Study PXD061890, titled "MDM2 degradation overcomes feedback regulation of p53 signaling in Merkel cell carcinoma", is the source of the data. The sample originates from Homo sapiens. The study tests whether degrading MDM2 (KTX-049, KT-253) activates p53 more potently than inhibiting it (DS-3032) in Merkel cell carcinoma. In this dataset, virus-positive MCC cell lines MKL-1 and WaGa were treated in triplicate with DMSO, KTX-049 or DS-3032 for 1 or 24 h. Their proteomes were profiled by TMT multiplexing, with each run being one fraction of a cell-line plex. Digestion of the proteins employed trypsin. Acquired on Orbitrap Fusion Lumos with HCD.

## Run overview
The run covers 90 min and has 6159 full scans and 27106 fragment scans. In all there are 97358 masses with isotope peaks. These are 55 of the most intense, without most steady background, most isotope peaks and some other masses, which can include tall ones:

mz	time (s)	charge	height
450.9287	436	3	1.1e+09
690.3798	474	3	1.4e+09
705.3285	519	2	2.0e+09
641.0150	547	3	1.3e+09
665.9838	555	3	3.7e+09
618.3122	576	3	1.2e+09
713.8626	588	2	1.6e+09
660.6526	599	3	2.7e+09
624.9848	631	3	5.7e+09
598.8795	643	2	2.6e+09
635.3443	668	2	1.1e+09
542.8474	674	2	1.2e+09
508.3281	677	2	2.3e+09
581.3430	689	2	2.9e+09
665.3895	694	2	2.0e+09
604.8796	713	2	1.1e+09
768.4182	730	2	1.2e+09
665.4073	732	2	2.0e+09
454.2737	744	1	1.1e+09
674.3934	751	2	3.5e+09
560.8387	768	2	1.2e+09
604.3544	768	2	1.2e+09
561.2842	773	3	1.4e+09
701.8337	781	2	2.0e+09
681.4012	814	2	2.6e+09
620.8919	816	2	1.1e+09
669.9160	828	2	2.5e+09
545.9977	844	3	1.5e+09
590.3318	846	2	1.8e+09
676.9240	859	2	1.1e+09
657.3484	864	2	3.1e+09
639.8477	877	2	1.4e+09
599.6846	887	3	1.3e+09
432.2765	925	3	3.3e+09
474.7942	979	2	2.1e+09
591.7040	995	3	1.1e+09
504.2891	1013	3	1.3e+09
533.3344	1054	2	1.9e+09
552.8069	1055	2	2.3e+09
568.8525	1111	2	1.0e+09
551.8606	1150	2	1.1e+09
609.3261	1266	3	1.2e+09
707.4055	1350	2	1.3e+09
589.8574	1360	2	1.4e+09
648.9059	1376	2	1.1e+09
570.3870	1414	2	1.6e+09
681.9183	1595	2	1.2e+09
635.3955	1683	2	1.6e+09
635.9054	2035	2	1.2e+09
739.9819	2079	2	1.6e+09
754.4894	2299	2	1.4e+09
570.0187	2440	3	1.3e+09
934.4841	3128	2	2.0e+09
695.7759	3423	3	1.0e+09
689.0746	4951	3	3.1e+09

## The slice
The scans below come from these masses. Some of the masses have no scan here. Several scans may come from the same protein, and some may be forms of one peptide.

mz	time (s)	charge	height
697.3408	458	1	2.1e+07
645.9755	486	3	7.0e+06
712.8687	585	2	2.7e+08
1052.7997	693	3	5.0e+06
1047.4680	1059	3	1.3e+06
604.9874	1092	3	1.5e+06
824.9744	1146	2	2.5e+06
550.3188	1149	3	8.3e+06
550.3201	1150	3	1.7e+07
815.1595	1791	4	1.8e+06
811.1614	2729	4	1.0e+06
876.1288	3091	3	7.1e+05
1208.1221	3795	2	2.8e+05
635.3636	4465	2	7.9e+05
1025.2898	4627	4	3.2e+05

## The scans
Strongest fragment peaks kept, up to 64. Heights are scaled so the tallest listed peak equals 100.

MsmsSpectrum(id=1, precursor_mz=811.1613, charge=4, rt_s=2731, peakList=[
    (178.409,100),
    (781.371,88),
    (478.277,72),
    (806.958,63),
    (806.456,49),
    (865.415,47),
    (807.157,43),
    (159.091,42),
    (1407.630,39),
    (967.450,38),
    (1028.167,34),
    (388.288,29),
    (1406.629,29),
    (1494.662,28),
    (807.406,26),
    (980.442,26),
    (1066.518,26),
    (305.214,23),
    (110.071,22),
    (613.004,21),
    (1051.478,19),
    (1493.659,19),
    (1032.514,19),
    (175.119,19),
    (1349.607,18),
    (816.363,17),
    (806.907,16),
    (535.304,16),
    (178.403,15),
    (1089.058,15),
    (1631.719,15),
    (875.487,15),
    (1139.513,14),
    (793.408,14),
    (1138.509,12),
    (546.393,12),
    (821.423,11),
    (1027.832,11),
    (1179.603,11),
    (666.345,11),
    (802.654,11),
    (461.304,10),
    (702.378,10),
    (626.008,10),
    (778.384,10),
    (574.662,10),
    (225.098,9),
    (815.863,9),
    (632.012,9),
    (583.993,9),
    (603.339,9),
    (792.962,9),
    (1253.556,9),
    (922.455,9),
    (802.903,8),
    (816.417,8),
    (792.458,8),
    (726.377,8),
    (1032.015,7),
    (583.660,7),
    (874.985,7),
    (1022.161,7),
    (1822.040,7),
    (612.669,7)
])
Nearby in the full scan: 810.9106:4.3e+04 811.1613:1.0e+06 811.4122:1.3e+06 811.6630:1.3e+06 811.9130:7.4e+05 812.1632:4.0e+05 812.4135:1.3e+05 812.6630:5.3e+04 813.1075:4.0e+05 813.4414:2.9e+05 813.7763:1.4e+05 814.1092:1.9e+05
Top candidate: [+304.2071]-TEMDWVLK[+304.2071]HSGPNSADSANDGFVR (very strong)
Protein: Heterogeneous nuclear ribonucleoprotein F (HNRNPF, P52597)
Fragment matches: 110.071 immonium H | 159.091 immonium W | 175.119 y1 | 225.098 internal HS | 305.214 intact tag | 478.277 y4 | 535.304 b2 | 546.393 internal LK[+304.2071] | 583.660 b9^3 | 583.993 b9^3 iso1 | 612.669 b10^3 | 666.345 b3 | 778.384 y7 | 781.371 b4 | 806.456 b8^2 | 806.907 parent-17^4 | 806.958 b8^2 iso1 | 807.157 parent-17^4 iso1 | 807.406 parent-17^4 iso2 | 815.863 y16^2 | 816.363 y16^2 iso1 | 865.415 y8 | 874.985 b9^2 | 875.487 b9^2 iso1 | 967.450 b5 | 980.442 y9 | 1032.015 y17^2 | 1051.478 y10 | 1066.518 b6 | 1138.509 y11 | 1139.513 y11 iso1 | 1179.603 b7 | 1349.607 y13 | 1406.629 y14 | 1407.630 y14 iso1 | 1493.659 y15 | 1494.662 y15 iso1

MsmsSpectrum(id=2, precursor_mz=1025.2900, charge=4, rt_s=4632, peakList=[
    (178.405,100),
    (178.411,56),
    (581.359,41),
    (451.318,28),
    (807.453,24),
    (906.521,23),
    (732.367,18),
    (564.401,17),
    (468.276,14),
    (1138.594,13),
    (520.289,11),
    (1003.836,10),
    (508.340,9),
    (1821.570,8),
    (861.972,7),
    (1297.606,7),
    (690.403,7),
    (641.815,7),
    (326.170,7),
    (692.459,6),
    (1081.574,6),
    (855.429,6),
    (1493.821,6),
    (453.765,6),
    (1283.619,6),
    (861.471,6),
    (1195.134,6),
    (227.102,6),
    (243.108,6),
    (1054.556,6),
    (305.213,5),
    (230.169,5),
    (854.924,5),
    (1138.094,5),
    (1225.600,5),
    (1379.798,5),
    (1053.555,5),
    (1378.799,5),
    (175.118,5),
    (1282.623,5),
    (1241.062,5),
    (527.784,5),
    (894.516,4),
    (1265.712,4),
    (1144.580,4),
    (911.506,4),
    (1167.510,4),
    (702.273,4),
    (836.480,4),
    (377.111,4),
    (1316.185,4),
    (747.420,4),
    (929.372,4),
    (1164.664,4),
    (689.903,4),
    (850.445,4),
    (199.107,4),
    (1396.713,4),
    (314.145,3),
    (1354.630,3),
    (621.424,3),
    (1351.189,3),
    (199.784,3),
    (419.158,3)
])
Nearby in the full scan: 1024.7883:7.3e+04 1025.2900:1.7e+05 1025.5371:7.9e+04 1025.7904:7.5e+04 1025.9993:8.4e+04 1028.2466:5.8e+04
Top candidate: [+304.2071]-YLPEVM[+15.9949]GDGLANQINNPEVEVDITK[+304.2071]PDMTIR as its M+2 isotope (strong) / [+304.2071]-YLPEVM[+15.9949]GDGLANQINN[+0.9840]PEVEVDITK[+304.2071]PDMTIR as its M+1 isotope (very weak)
The extra dalton could be deamidation or an isotope peak.
Protein: Glypican-1 (GPC1, P35052)
Fragment matches for the leading candidate: 175.118 y1 | 305.213 intact tag | 314.145 internal ANQ | 326.170 internal PEV | 377.111 internal M[+15.9949]GDG | 419.158 internal VM[+15.9949]GD | 468.276 b1 | 520.289 y4 | 581.359 b2 | 689.903 y9^2 | 690.403 y9^2 iso1 | 732.367 y6 | 747.420 y10^2 | 807.453 b4 | 855.429 y28^4 | 861.471 y12^2 | 861.972 y12^2 iso1 | 906.521 b5 | 1053.555 b6 | 1054.556 b6 iso1 | 1138.094 y17^2 | 1138.594 y17^2 iso1 | 1164.664 y7 | 1225.600 b8 | 1265.712 y8 | 1282.623 b9 | 1283.619 b9 iso1 | 1378.799 y9 | 1379.798 y9 iso1 | 1493.821 y10

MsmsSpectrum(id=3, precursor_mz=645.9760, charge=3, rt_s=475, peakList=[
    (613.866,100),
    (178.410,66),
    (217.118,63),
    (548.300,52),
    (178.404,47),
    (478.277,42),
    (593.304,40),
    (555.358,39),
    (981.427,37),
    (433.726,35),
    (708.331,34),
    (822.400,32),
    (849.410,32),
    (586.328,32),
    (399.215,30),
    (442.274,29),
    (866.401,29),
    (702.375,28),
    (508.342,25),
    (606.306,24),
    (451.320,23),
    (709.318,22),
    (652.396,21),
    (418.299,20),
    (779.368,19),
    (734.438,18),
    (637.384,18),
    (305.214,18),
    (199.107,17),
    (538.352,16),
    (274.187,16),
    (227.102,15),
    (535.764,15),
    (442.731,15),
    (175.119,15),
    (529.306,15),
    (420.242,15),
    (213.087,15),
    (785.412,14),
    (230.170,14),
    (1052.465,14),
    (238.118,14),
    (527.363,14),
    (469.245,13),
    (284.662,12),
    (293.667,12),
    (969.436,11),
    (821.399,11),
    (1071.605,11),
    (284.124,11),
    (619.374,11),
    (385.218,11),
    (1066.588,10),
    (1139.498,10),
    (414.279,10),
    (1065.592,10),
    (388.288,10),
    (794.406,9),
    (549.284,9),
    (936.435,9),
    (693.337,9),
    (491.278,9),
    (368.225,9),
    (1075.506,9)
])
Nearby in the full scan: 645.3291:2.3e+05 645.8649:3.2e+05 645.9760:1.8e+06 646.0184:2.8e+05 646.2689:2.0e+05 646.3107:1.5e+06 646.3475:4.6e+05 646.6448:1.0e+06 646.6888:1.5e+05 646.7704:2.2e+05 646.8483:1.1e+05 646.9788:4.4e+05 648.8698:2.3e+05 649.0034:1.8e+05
Top candidate: [+304.2071]-HSGPNSADSAN[+0.9840]DGFVR (very strong)
Protein: Heterogeneous nuclear ribonucleoprotein F (HNRNPF, P52597)
Fragment matches: 175.119 y1 | 274.187 y2 | 284.662 b3-18^2 | 293.667 b3^2 | 305.214 intact tag | 399.215 b5^2 | 414.279 a1 | 433.726 b6-18^2 | 442.274 b1 | 442.731 b6^2 | 469.245 b7-18^2 | 478.277 y4 | 529.306 b2 | 535.764 b8^2 | 586.328 b3 | 593.304 y5 | 708.331 y6 | 779.368 y7 | 866.401 y8 | 981.427 y9 | 1052.465 y10 | 1139.498 y11

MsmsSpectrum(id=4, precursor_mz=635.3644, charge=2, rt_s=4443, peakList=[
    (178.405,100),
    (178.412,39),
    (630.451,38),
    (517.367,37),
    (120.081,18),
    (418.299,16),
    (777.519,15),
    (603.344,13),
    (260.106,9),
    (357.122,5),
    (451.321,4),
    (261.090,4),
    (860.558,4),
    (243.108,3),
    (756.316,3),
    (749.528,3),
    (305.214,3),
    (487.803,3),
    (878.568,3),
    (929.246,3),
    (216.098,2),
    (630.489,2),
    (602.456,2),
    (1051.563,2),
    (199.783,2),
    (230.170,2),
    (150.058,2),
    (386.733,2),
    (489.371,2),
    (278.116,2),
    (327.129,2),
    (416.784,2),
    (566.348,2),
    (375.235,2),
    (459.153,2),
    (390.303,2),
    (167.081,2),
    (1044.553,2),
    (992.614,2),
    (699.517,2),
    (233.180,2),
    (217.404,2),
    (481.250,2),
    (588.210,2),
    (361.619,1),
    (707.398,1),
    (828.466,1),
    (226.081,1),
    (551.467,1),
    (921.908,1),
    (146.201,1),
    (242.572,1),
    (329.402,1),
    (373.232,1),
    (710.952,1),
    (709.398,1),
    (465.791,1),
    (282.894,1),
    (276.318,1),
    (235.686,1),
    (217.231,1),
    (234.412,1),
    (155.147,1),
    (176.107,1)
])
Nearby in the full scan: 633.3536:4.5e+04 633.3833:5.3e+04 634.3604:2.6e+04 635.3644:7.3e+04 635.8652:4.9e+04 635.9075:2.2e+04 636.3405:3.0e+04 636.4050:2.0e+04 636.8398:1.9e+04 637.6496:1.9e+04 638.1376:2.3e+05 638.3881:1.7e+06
Top candidate: [+304.2071]-LVIFTNQM (very strong)
Protein: Bifunctional polynucleotide phosphatase/kinase (PNKP, Q96T60)
Fragment matches: 120.081 immonium F | 150.058 y1 | 260.106 y2-18 | 261.090 y2-17 | 278.116 y2 | 305.214 intact tag | 390.303 a1 | 418.299 b1 | 489.371 a2 | 517.367 b2 | 602.456 a3 | 630.451 b3 | 749.528 a4 | 777.519 b4 | 860.558 b5-18 | 878.568 b5 | 992.614 b6

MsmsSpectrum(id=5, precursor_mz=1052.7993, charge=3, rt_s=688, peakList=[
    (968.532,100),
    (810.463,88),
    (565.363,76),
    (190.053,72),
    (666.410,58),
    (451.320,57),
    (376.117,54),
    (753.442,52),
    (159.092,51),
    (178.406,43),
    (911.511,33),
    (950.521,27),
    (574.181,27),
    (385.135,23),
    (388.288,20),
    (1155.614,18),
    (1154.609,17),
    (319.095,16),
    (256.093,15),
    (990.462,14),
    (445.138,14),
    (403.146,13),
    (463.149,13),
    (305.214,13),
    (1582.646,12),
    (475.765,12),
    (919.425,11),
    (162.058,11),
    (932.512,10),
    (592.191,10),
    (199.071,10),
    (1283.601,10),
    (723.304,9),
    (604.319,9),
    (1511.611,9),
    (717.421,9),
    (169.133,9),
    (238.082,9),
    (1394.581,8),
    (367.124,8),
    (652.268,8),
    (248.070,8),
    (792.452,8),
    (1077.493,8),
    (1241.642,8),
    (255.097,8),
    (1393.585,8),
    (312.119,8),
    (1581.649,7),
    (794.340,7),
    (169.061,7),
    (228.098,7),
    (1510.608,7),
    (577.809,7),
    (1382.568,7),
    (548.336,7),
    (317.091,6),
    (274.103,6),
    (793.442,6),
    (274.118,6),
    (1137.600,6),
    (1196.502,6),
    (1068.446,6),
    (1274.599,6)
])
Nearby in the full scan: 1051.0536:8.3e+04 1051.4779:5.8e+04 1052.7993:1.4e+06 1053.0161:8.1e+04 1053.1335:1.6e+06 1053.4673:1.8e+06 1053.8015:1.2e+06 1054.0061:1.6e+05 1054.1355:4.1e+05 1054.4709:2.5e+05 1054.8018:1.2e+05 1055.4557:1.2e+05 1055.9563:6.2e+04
Top candidate: [+42.0106]-M[+15.9949]EGSEPVAAHQGEEASC[+57.0215]SSWGTGSTNK[+304.2071] (very strong)
Protein: Ubiquitin-like modifier-activating enzyme 6 (UBA6, A0AVT1)
Fragment matches: 159.092 immonium W | 162.058 a1 | 190.053 b1 | 248.070 internal SC[+57.0215] | 255.097 b2-64 | 256.093 internal EGS-18 | 274.103 internal EGS | 274.118 internal SW | 305.214 intact tag | 312.119 b3-64 | 319.095 b2 | 376.117 b3 | 403.146 internal EGSE | 445.138 b4-18 | 451.320 y1 | 463.149 b4 | 475.765 y7-18^2 | 548.336 y2-17 | 565.363 y2 | 574.181 b5-18 | 577.809 y8^2 | 592.191 b5 | 604.319 internal PVAAHQ | 666.410 y3 | 753.442 y4 | 792.452 y5-18 | 793.442 y5-17 | 810.463 y5 | 911.511 y6 | 950.521 y7-18 | 968.532 y7 | 1154.609 y8 | 1155.614 y8 iso1 | 1241.642 y9 | 1510.608 b14 | 1511.611 b14 iso1 | 1581.649 b15 | 1582.646 b15 iso1

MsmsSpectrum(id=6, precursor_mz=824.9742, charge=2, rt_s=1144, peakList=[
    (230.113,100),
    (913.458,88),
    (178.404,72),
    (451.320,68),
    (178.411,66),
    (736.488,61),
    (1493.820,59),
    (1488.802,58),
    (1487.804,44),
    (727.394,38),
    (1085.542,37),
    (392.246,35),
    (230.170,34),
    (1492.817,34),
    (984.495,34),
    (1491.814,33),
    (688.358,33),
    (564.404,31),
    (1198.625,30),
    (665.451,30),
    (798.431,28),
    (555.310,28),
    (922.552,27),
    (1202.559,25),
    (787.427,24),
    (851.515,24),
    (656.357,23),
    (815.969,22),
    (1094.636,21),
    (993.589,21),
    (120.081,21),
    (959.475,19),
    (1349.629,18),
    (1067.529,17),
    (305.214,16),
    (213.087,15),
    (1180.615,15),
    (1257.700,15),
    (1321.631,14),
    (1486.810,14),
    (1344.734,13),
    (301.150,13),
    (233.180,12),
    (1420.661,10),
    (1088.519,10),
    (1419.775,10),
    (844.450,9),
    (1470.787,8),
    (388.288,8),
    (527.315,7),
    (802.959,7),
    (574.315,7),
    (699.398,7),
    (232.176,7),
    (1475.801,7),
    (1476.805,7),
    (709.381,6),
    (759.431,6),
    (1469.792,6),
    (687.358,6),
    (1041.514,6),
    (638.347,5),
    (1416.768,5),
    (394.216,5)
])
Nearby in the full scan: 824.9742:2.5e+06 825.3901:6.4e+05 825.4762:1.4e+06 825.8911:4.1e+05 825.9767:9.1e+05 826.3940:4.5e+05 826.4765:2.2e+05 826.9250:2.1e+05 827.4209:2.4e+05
Top candidate: [+304.2071]-SYTAADATLK[+304.2071] (very strong)
Protein: Ubiquitin-like modifier-activating enzyme 6 (UBA6, A0AVT1)
Fragment matches: 305.214 intact tag | 392.246 b1 | 451.320 y1 | 527.315 a2 | 555.310 b2 | 564.404 y2 | 638.347 b3-18 | 656.357 b3 | 665.451 y3 | 699.398 a4 | 709.381 b4-18 | 727.394 b4 | 736.488 y4 | 798.431 b5 | 815.969 parent-18^2 | 851.515 y5 | 913.458 b6 | 922.552 y6 | 984.495 b7 | 993.589 y7 | 1067.529 b8-18 | 1085.542 b8 | 1094.636 y8 | 1180.615 b9-18 | 1198.625 b9 | 1257.700 y9

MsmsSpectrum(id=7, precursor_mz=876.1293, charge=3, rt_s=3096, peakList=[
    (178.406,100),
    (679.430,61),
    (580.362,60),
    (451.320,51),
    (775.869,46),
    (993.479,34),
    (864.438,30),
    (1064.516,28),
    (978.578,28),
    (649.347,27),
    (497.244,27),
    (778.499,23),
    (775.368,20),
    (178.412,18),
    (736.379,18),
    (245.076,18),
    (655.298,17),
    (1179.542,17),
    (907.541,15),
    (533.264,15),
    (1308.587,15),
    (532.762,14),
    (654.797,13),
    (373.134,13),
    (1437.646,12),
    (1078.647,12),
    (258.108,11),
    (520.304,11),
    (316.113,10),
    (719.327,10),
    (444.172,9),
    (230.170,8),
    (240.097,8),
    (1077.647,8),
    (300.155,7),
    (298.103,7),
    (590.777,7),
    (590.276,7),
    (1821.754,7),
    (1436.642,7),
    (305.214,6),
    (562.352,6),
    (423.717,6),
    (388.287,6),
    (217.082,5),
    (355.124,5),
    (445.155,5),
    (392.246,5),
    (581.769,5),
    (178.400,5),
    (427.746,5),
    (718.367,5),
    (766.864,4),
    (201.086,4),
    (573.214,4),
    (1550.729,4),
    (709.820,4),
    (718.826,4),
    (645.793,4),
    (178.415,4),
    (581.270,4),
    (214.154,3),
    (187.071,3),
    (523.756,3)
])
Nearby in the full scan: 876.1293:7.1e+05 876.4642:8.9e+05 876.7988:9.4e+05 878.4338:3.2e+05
Top candidate: [+304.2071]-SQESQEADEQLVAEVVEK[+304.2071] (very strong)
Protein: Transforming acidic coiled-coil-containing protein 1 (TACC1, O75410)
Fragment matches: 187.071 internal AD | 201.086 internal EA | 217.082 internal ES | 240.097 internal QE-18 | 245.076 internal DE | 258.108 internal QE | 298.103 internal EAD-18 | 300.155 internal VAE | 305.214 intact tag | 316.113 internal EAD | 355.124 internal DEQ-18 | 373.134 internal DEQ | 392.246 b1 | 444.172 internal QEAD | 445.155 internal EADE | 451.320 y1 | 520.304 b2 | 562.352 y2-18 | 580.362 y2 | 649.347 b3 | 679.430 y3 | 718.367 b4-18 | 736.379 b4 | 778.499 y4 | 864.438 b5 | 907.541 y5 | 978.578 y6 | 993.479 b6 | 1064.516 b7 | 1077.647 y7 | 1179.542 b8 | 1308.587 b9 | 1436.642 b10

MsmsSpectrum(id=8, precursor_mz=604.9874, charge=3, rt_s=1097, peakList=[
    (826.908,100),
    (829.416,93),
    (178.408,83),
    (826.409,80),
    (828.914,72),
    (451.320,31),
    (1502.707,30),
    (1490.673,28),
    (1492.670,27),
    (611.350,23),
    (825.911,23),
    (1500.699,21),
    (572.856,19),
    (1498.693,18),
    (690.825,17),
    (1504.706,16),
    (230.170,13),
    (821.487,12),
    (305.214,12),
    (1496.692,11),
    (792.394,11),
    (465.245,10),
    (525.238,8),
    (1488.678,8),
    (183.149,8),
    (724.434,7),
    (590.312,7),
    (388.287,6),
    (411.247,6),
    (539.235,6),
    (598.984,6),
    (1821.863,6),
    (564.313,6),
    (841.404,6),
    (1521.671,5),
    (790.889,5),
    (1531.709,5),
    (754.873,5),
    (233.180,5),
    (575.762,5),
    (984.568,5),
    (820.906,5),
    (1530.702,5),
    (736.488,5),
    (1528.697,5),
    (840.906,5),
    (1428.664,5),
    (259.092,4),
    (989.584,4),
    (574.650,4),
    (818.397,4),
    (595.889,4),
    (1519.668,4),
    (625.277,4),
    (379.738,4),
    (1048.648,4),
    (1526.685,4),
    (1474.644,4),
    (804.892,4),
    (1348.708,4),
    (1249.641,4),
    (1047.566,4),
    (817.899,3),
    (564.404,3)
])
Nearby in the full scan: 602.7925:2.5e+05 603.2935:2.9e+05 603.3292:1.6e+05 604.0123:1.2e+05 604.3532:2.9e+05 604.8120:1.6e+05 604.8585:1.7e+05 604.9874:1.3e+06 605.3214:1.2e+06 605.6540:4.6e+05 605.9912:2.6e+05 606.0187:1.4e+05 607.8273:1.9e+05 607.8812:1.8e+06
Top candidate: [+304.2071]-C[+57.0215]VTTC[+57.0215]ETALK[+304.2071] with a sodium ion in place of a proton (+21.982 Da) (unlocalised) (weak)
Protein: Bifunctional polynucleotide phosphatase/kinase (PNKP, Q96T60), if the peptide is right
Fragment matches: 305.214 intact tag | 451.320 y1 | 465.245 b1 | 564.313 b2 | 564.404 y2 | 598.984 parent-18^3 | 736.488 y4 | 1249.641 y8 | 1348.708 y9

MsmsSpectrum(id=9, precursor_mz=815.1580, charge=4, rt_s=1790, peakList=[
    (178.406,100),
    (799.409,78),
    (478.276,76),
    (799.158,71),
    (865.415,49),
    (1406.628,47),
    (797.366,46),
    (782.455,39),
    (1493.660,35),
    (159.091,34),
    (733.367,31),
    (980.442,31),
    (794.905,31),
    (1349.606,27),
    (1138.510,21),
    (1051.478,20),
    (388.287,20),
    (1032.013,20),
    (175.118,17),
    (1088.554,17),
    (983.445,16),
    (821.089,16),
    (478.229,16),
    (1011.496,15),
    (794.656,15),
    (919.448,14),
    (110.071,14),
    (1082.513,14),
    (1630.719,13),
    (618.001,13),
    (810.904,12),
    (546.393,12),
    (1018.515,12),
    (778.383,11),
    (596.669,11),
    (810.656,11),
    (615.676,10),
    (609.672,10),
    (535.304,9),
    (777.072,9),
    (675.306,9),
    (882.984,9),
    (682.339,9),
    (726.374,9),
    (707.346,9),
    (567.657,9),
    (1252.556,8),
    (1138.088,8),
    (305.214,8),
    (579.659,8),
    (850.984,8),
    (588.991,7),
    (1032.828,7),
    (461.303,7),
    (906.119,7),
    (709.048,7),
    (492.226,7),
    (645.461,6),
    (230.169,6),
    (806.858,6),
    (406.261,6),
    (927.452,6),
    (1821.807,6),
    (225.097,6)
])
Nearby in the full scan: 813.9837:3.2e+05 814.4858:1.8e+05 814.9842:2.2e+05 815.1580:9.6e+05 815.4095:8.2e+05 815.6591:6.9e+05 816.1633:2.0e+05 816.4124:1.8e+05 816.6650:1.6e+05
Relative to scan 1, the neutral mass is about 15.99 Da heavier. Recurring here: that scan's y8, y9, y10, y11, y13, y14, y15 and y17^2. Moved by the same mass, divided by the ion's charge: scan 1's b3 to 682.339, b4 to 797.366, b5 to 983.445, b6 to 1082.513, b9^2 to 882.984.
Top candidate: [+304.2071]-TEM[+15.9949]DWVLK[+304.2071]HSGPNSADSANDGFVR (very strong)
Protein: Heterogeneous nuclear ribonucleoprotein F (HNRNPF, P52597)
Fragment matches: 110.071 immonium H | 159.091 immonium W | 175.118 y1 | 225.097 internal HS | 305.214 intact tag | 406.261 b1 | 478.276 y4 | 535.304 b2 | 546.393 internal LK[+304.2071] | 588.991 b9^3 | 618.001 b10^3 | 645.461 internal VLK[+304.2071] | 675.306 y13^2 | 682.339 b3 | 707.346 y6 | 733.367 b4-64 | 778.383 y7 | 797.366 b4 | 799.158 parent-64^4 | 799.409 parent-64^4 iso1 | 806.858 y16-18^2 | 810.656 parent-18^4 | 810.904 parent-17^4 | 821.089 y20^3 | 865.415 y8 | 882.984 b9^2 | 919.448 b5-64 | 927.452 b20^3 | 980.442 y9 | 983.445 b5 | 1018.515 b6-64 | 1032.013 y17^2 | 1051.478 y10 | 1082.513 b6 | 1088.554 y18^2 | 1138.088 y19^2 | 1138.510 y11 | 1252.556 y12 | 1349.606 y13 | 1406.628 y14 | 1493.660 y15 | 1630.719 y16

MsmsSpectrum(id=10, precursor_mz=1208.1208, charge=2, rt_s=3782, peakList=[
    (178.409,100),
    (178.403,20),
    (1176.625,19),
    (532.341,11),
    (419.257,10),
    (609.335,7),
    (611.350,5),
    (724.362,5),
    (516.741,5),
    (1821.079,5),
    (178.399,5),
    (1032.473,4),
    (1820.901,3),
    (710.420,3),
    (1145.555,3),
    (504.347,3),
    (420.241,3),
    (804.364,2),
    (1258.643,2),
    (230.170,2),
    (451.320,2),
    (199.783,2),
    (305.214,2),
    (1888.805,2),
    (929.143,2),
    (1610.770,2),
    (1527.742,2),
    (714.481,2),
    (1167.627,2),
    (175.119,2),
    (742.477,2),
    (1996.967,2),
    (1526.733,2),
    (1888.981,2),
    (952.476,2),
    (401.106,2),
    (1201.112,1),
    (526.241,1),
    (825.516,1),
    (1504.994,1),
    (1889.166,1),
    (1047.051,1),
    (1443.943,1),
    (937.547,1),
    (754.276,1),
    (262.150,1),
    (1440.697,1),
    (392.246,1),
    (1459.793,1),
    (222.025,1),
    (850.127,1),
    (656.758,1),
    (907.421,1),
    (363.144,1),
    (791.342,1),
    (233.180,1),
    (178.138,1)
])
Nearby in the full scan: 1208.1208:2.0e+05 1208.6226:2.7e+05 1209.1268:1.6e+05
Top candidate: [+304.2071]-NLPIM[+15.9949]STASVEIDDALYSR (very strong)
Protein: Ubiquitin-like modifier-activating enzyme 6 (UBA6, A0AVT1)
Fragment matches: 175.119 y1 | 262.150 y2 | 305.214 intact tag | 419.257 b1 | 504.347 a2 | 532.341 b2 | 609.335 y5 | 714.481 a4 | 724.362 y6 | 742.477 b4 | 825.516 b5-64 | 952.476 y8 | 1526.733 y14 | 1527.742 y14 iso1

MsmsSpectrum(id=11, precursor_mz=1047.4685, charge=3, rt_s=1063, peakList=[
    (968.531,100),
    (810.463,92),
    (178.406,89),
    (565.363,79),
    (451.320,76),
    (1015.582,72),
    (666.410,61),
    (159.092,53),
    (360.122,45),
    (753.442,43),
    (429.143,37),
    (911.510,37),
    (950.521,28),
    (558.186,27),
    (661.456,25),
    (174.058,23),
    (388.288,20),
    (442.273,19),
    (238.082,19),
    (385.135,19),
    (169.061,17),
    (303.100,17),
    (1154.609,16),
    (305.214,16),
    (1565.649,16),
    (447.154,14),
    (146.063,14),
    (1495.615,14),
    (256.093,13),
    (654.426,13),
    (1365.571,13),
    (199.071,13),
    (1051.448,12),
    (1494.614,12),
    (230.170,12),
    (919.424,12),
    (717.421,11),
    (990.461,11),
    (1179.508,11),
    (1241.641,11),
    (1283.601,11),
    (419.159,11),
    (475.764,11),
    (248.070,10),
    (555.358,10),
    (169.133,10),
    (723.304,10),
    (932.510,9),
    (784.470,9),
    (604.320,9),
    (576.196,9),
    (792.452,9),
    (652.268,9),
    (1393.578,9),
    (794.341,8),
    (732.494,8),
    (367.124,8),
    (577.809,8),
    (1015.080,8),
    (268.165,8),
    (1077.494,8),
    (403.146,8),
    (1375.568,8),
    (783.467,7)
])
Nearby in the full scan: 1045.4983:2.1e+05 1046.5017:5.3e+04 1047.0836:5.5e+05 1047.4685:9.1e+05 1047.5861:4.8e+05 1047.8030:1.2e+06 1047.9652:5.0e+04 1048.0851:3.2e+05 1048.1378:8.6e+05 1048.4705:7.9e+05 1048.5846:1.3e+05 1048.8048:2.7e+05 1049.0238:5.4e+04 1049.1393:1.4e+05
Compared with scan 5, the neutral mass is about 15.99 Da lighter. Recurring here: scan 5's y3, y4, y5, y6, y7, y8, y8^2 and y9. Moved by the same mass: that scan's b1 to 174.058, b2 to 303.100, b3 to 360.122, b4 to 447.154, b5 to 576.196.
Top candidate: [+42.0106]-MEGSEPVAAHQGEEASC[+57.0215]SSWGTGSTNK[+304.2071] (very strong)
Protein: Ubiquitin-like modifier-activating enzyme 6 (UBA6, A0AVT1)
Fragment matches: 146.063 a1 | 159.092 immonium W | 174.058 b1 | 248.070 internal SC[+57.0215] | 268.165 internal PVA | 303.100 b2 | 305.214 intact tag | 360.122 b3 | 403.146 internal EGSE | 419.159 a4 | 429.143 b4-18 | 447.154 b4 | 451.320 y1 | 475.764 y7-18^2 | 558.186 b5-18 | 565.363 y2 | 576.196 b5 | 577.809 y8^2 | 604.320 internal PVAAHQ | 666.410 y3 | 753.442 y4 | 792.452 y5-18 | 810.463 y5 | 911.510 y6 | 950.521 y7-18 | 968.531 y7 | 1051.448 b10 | 1154.609 y8 | 1179.508 b11 | 1241.641 y9 | 1365.571 b13 | 1494.614 b14 | 1495.615 b14 iso1 | 1565.649 b15
Likely co-fragmented peptide: [+304.2071]-HLVESTNEM[+15.9949]APLK[+304.2071] (2+, m/z 1047.08): 555.358 b2 | 654.426 b3 | 661.456 y3 | 732.494 y4 | 783.467 b4

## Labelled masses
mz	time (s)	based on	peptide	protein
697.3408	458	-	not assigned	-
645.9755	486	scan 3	[+304.2071]-HSGPNSADSAN[+0.9840]DGFVR	HNRNPF
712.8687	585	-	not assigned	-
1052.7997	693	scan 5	[+42.0106]-M[+15.9949]EGSEPVAAHQGEEASC[+57.0215]SSWGTGSTNK[+304.2071]	UBA6
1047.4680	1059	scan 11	[+42.0106]-MEGSEPVAAHQGEEASC[+57.0215]SSWGTGSTNK[+304.2071]	UBA6
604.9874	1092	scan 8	[+304.2071]-C[+57.0215]VTTC[+57.0215]ETALK[+304.2071], carrying a sodium ion in place of a proton (+21.982 Da) at an undetermined site (only a guess)	PNKP, if the peptide is right
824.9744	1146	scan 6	[+304.2071]-SYTAADATLK[+304.2071]	UBA6
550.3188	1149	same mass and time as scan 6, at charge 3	[+304.2071]-SYTAADATLK[+304.2071]	UBA6
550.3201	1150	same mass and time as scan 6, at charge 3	[+304.2071]-SYTAADATLK[+304.2071]	UBA6
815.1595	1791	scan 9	[+304.2071]-TEM[+15.9949]DWVLK[+304.2071]HSGPNSADSANDGFVR	HNRNPF
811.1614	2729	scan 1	[+304.2071]-TEMDWVLK[+304.2071]HSGPNSADSANDGFVR	HNRNPF
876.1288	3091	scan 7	[+304.2071]-SQESQEADEQLVAEVVEK[+304.2071]	TACC1
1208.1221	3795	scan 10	[+304.2071]-NLPIM[+15.9949]STASVEIDDALYSR	UBA6
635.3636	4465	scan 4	[+304.2071]-LVIFTNQM	PNKP
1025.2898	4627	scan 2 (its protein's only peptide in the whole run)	[+304.2071]-YLPEVM[+15.9949]GDGLANQINNPEVEVDITK[+304.2071]PDMTIR as its M+2 isotope	GPC1 (rests on one peptide)

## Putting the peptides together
- Scans 1, 3 and 9: 2 peptides of Heterogeneous nuclear ribonucleoprotein F (HNRNPF, P52597). These scans cover residues 91-114 of its 415 residues.
- Scans 5, 6, 10 and 11: 3 peptides of Ubiquitin-like modifier-activating enzyme 6 (UBA6, A0AVT1). These scans cover residues 1-46 and 522-531 of its 1052 residues.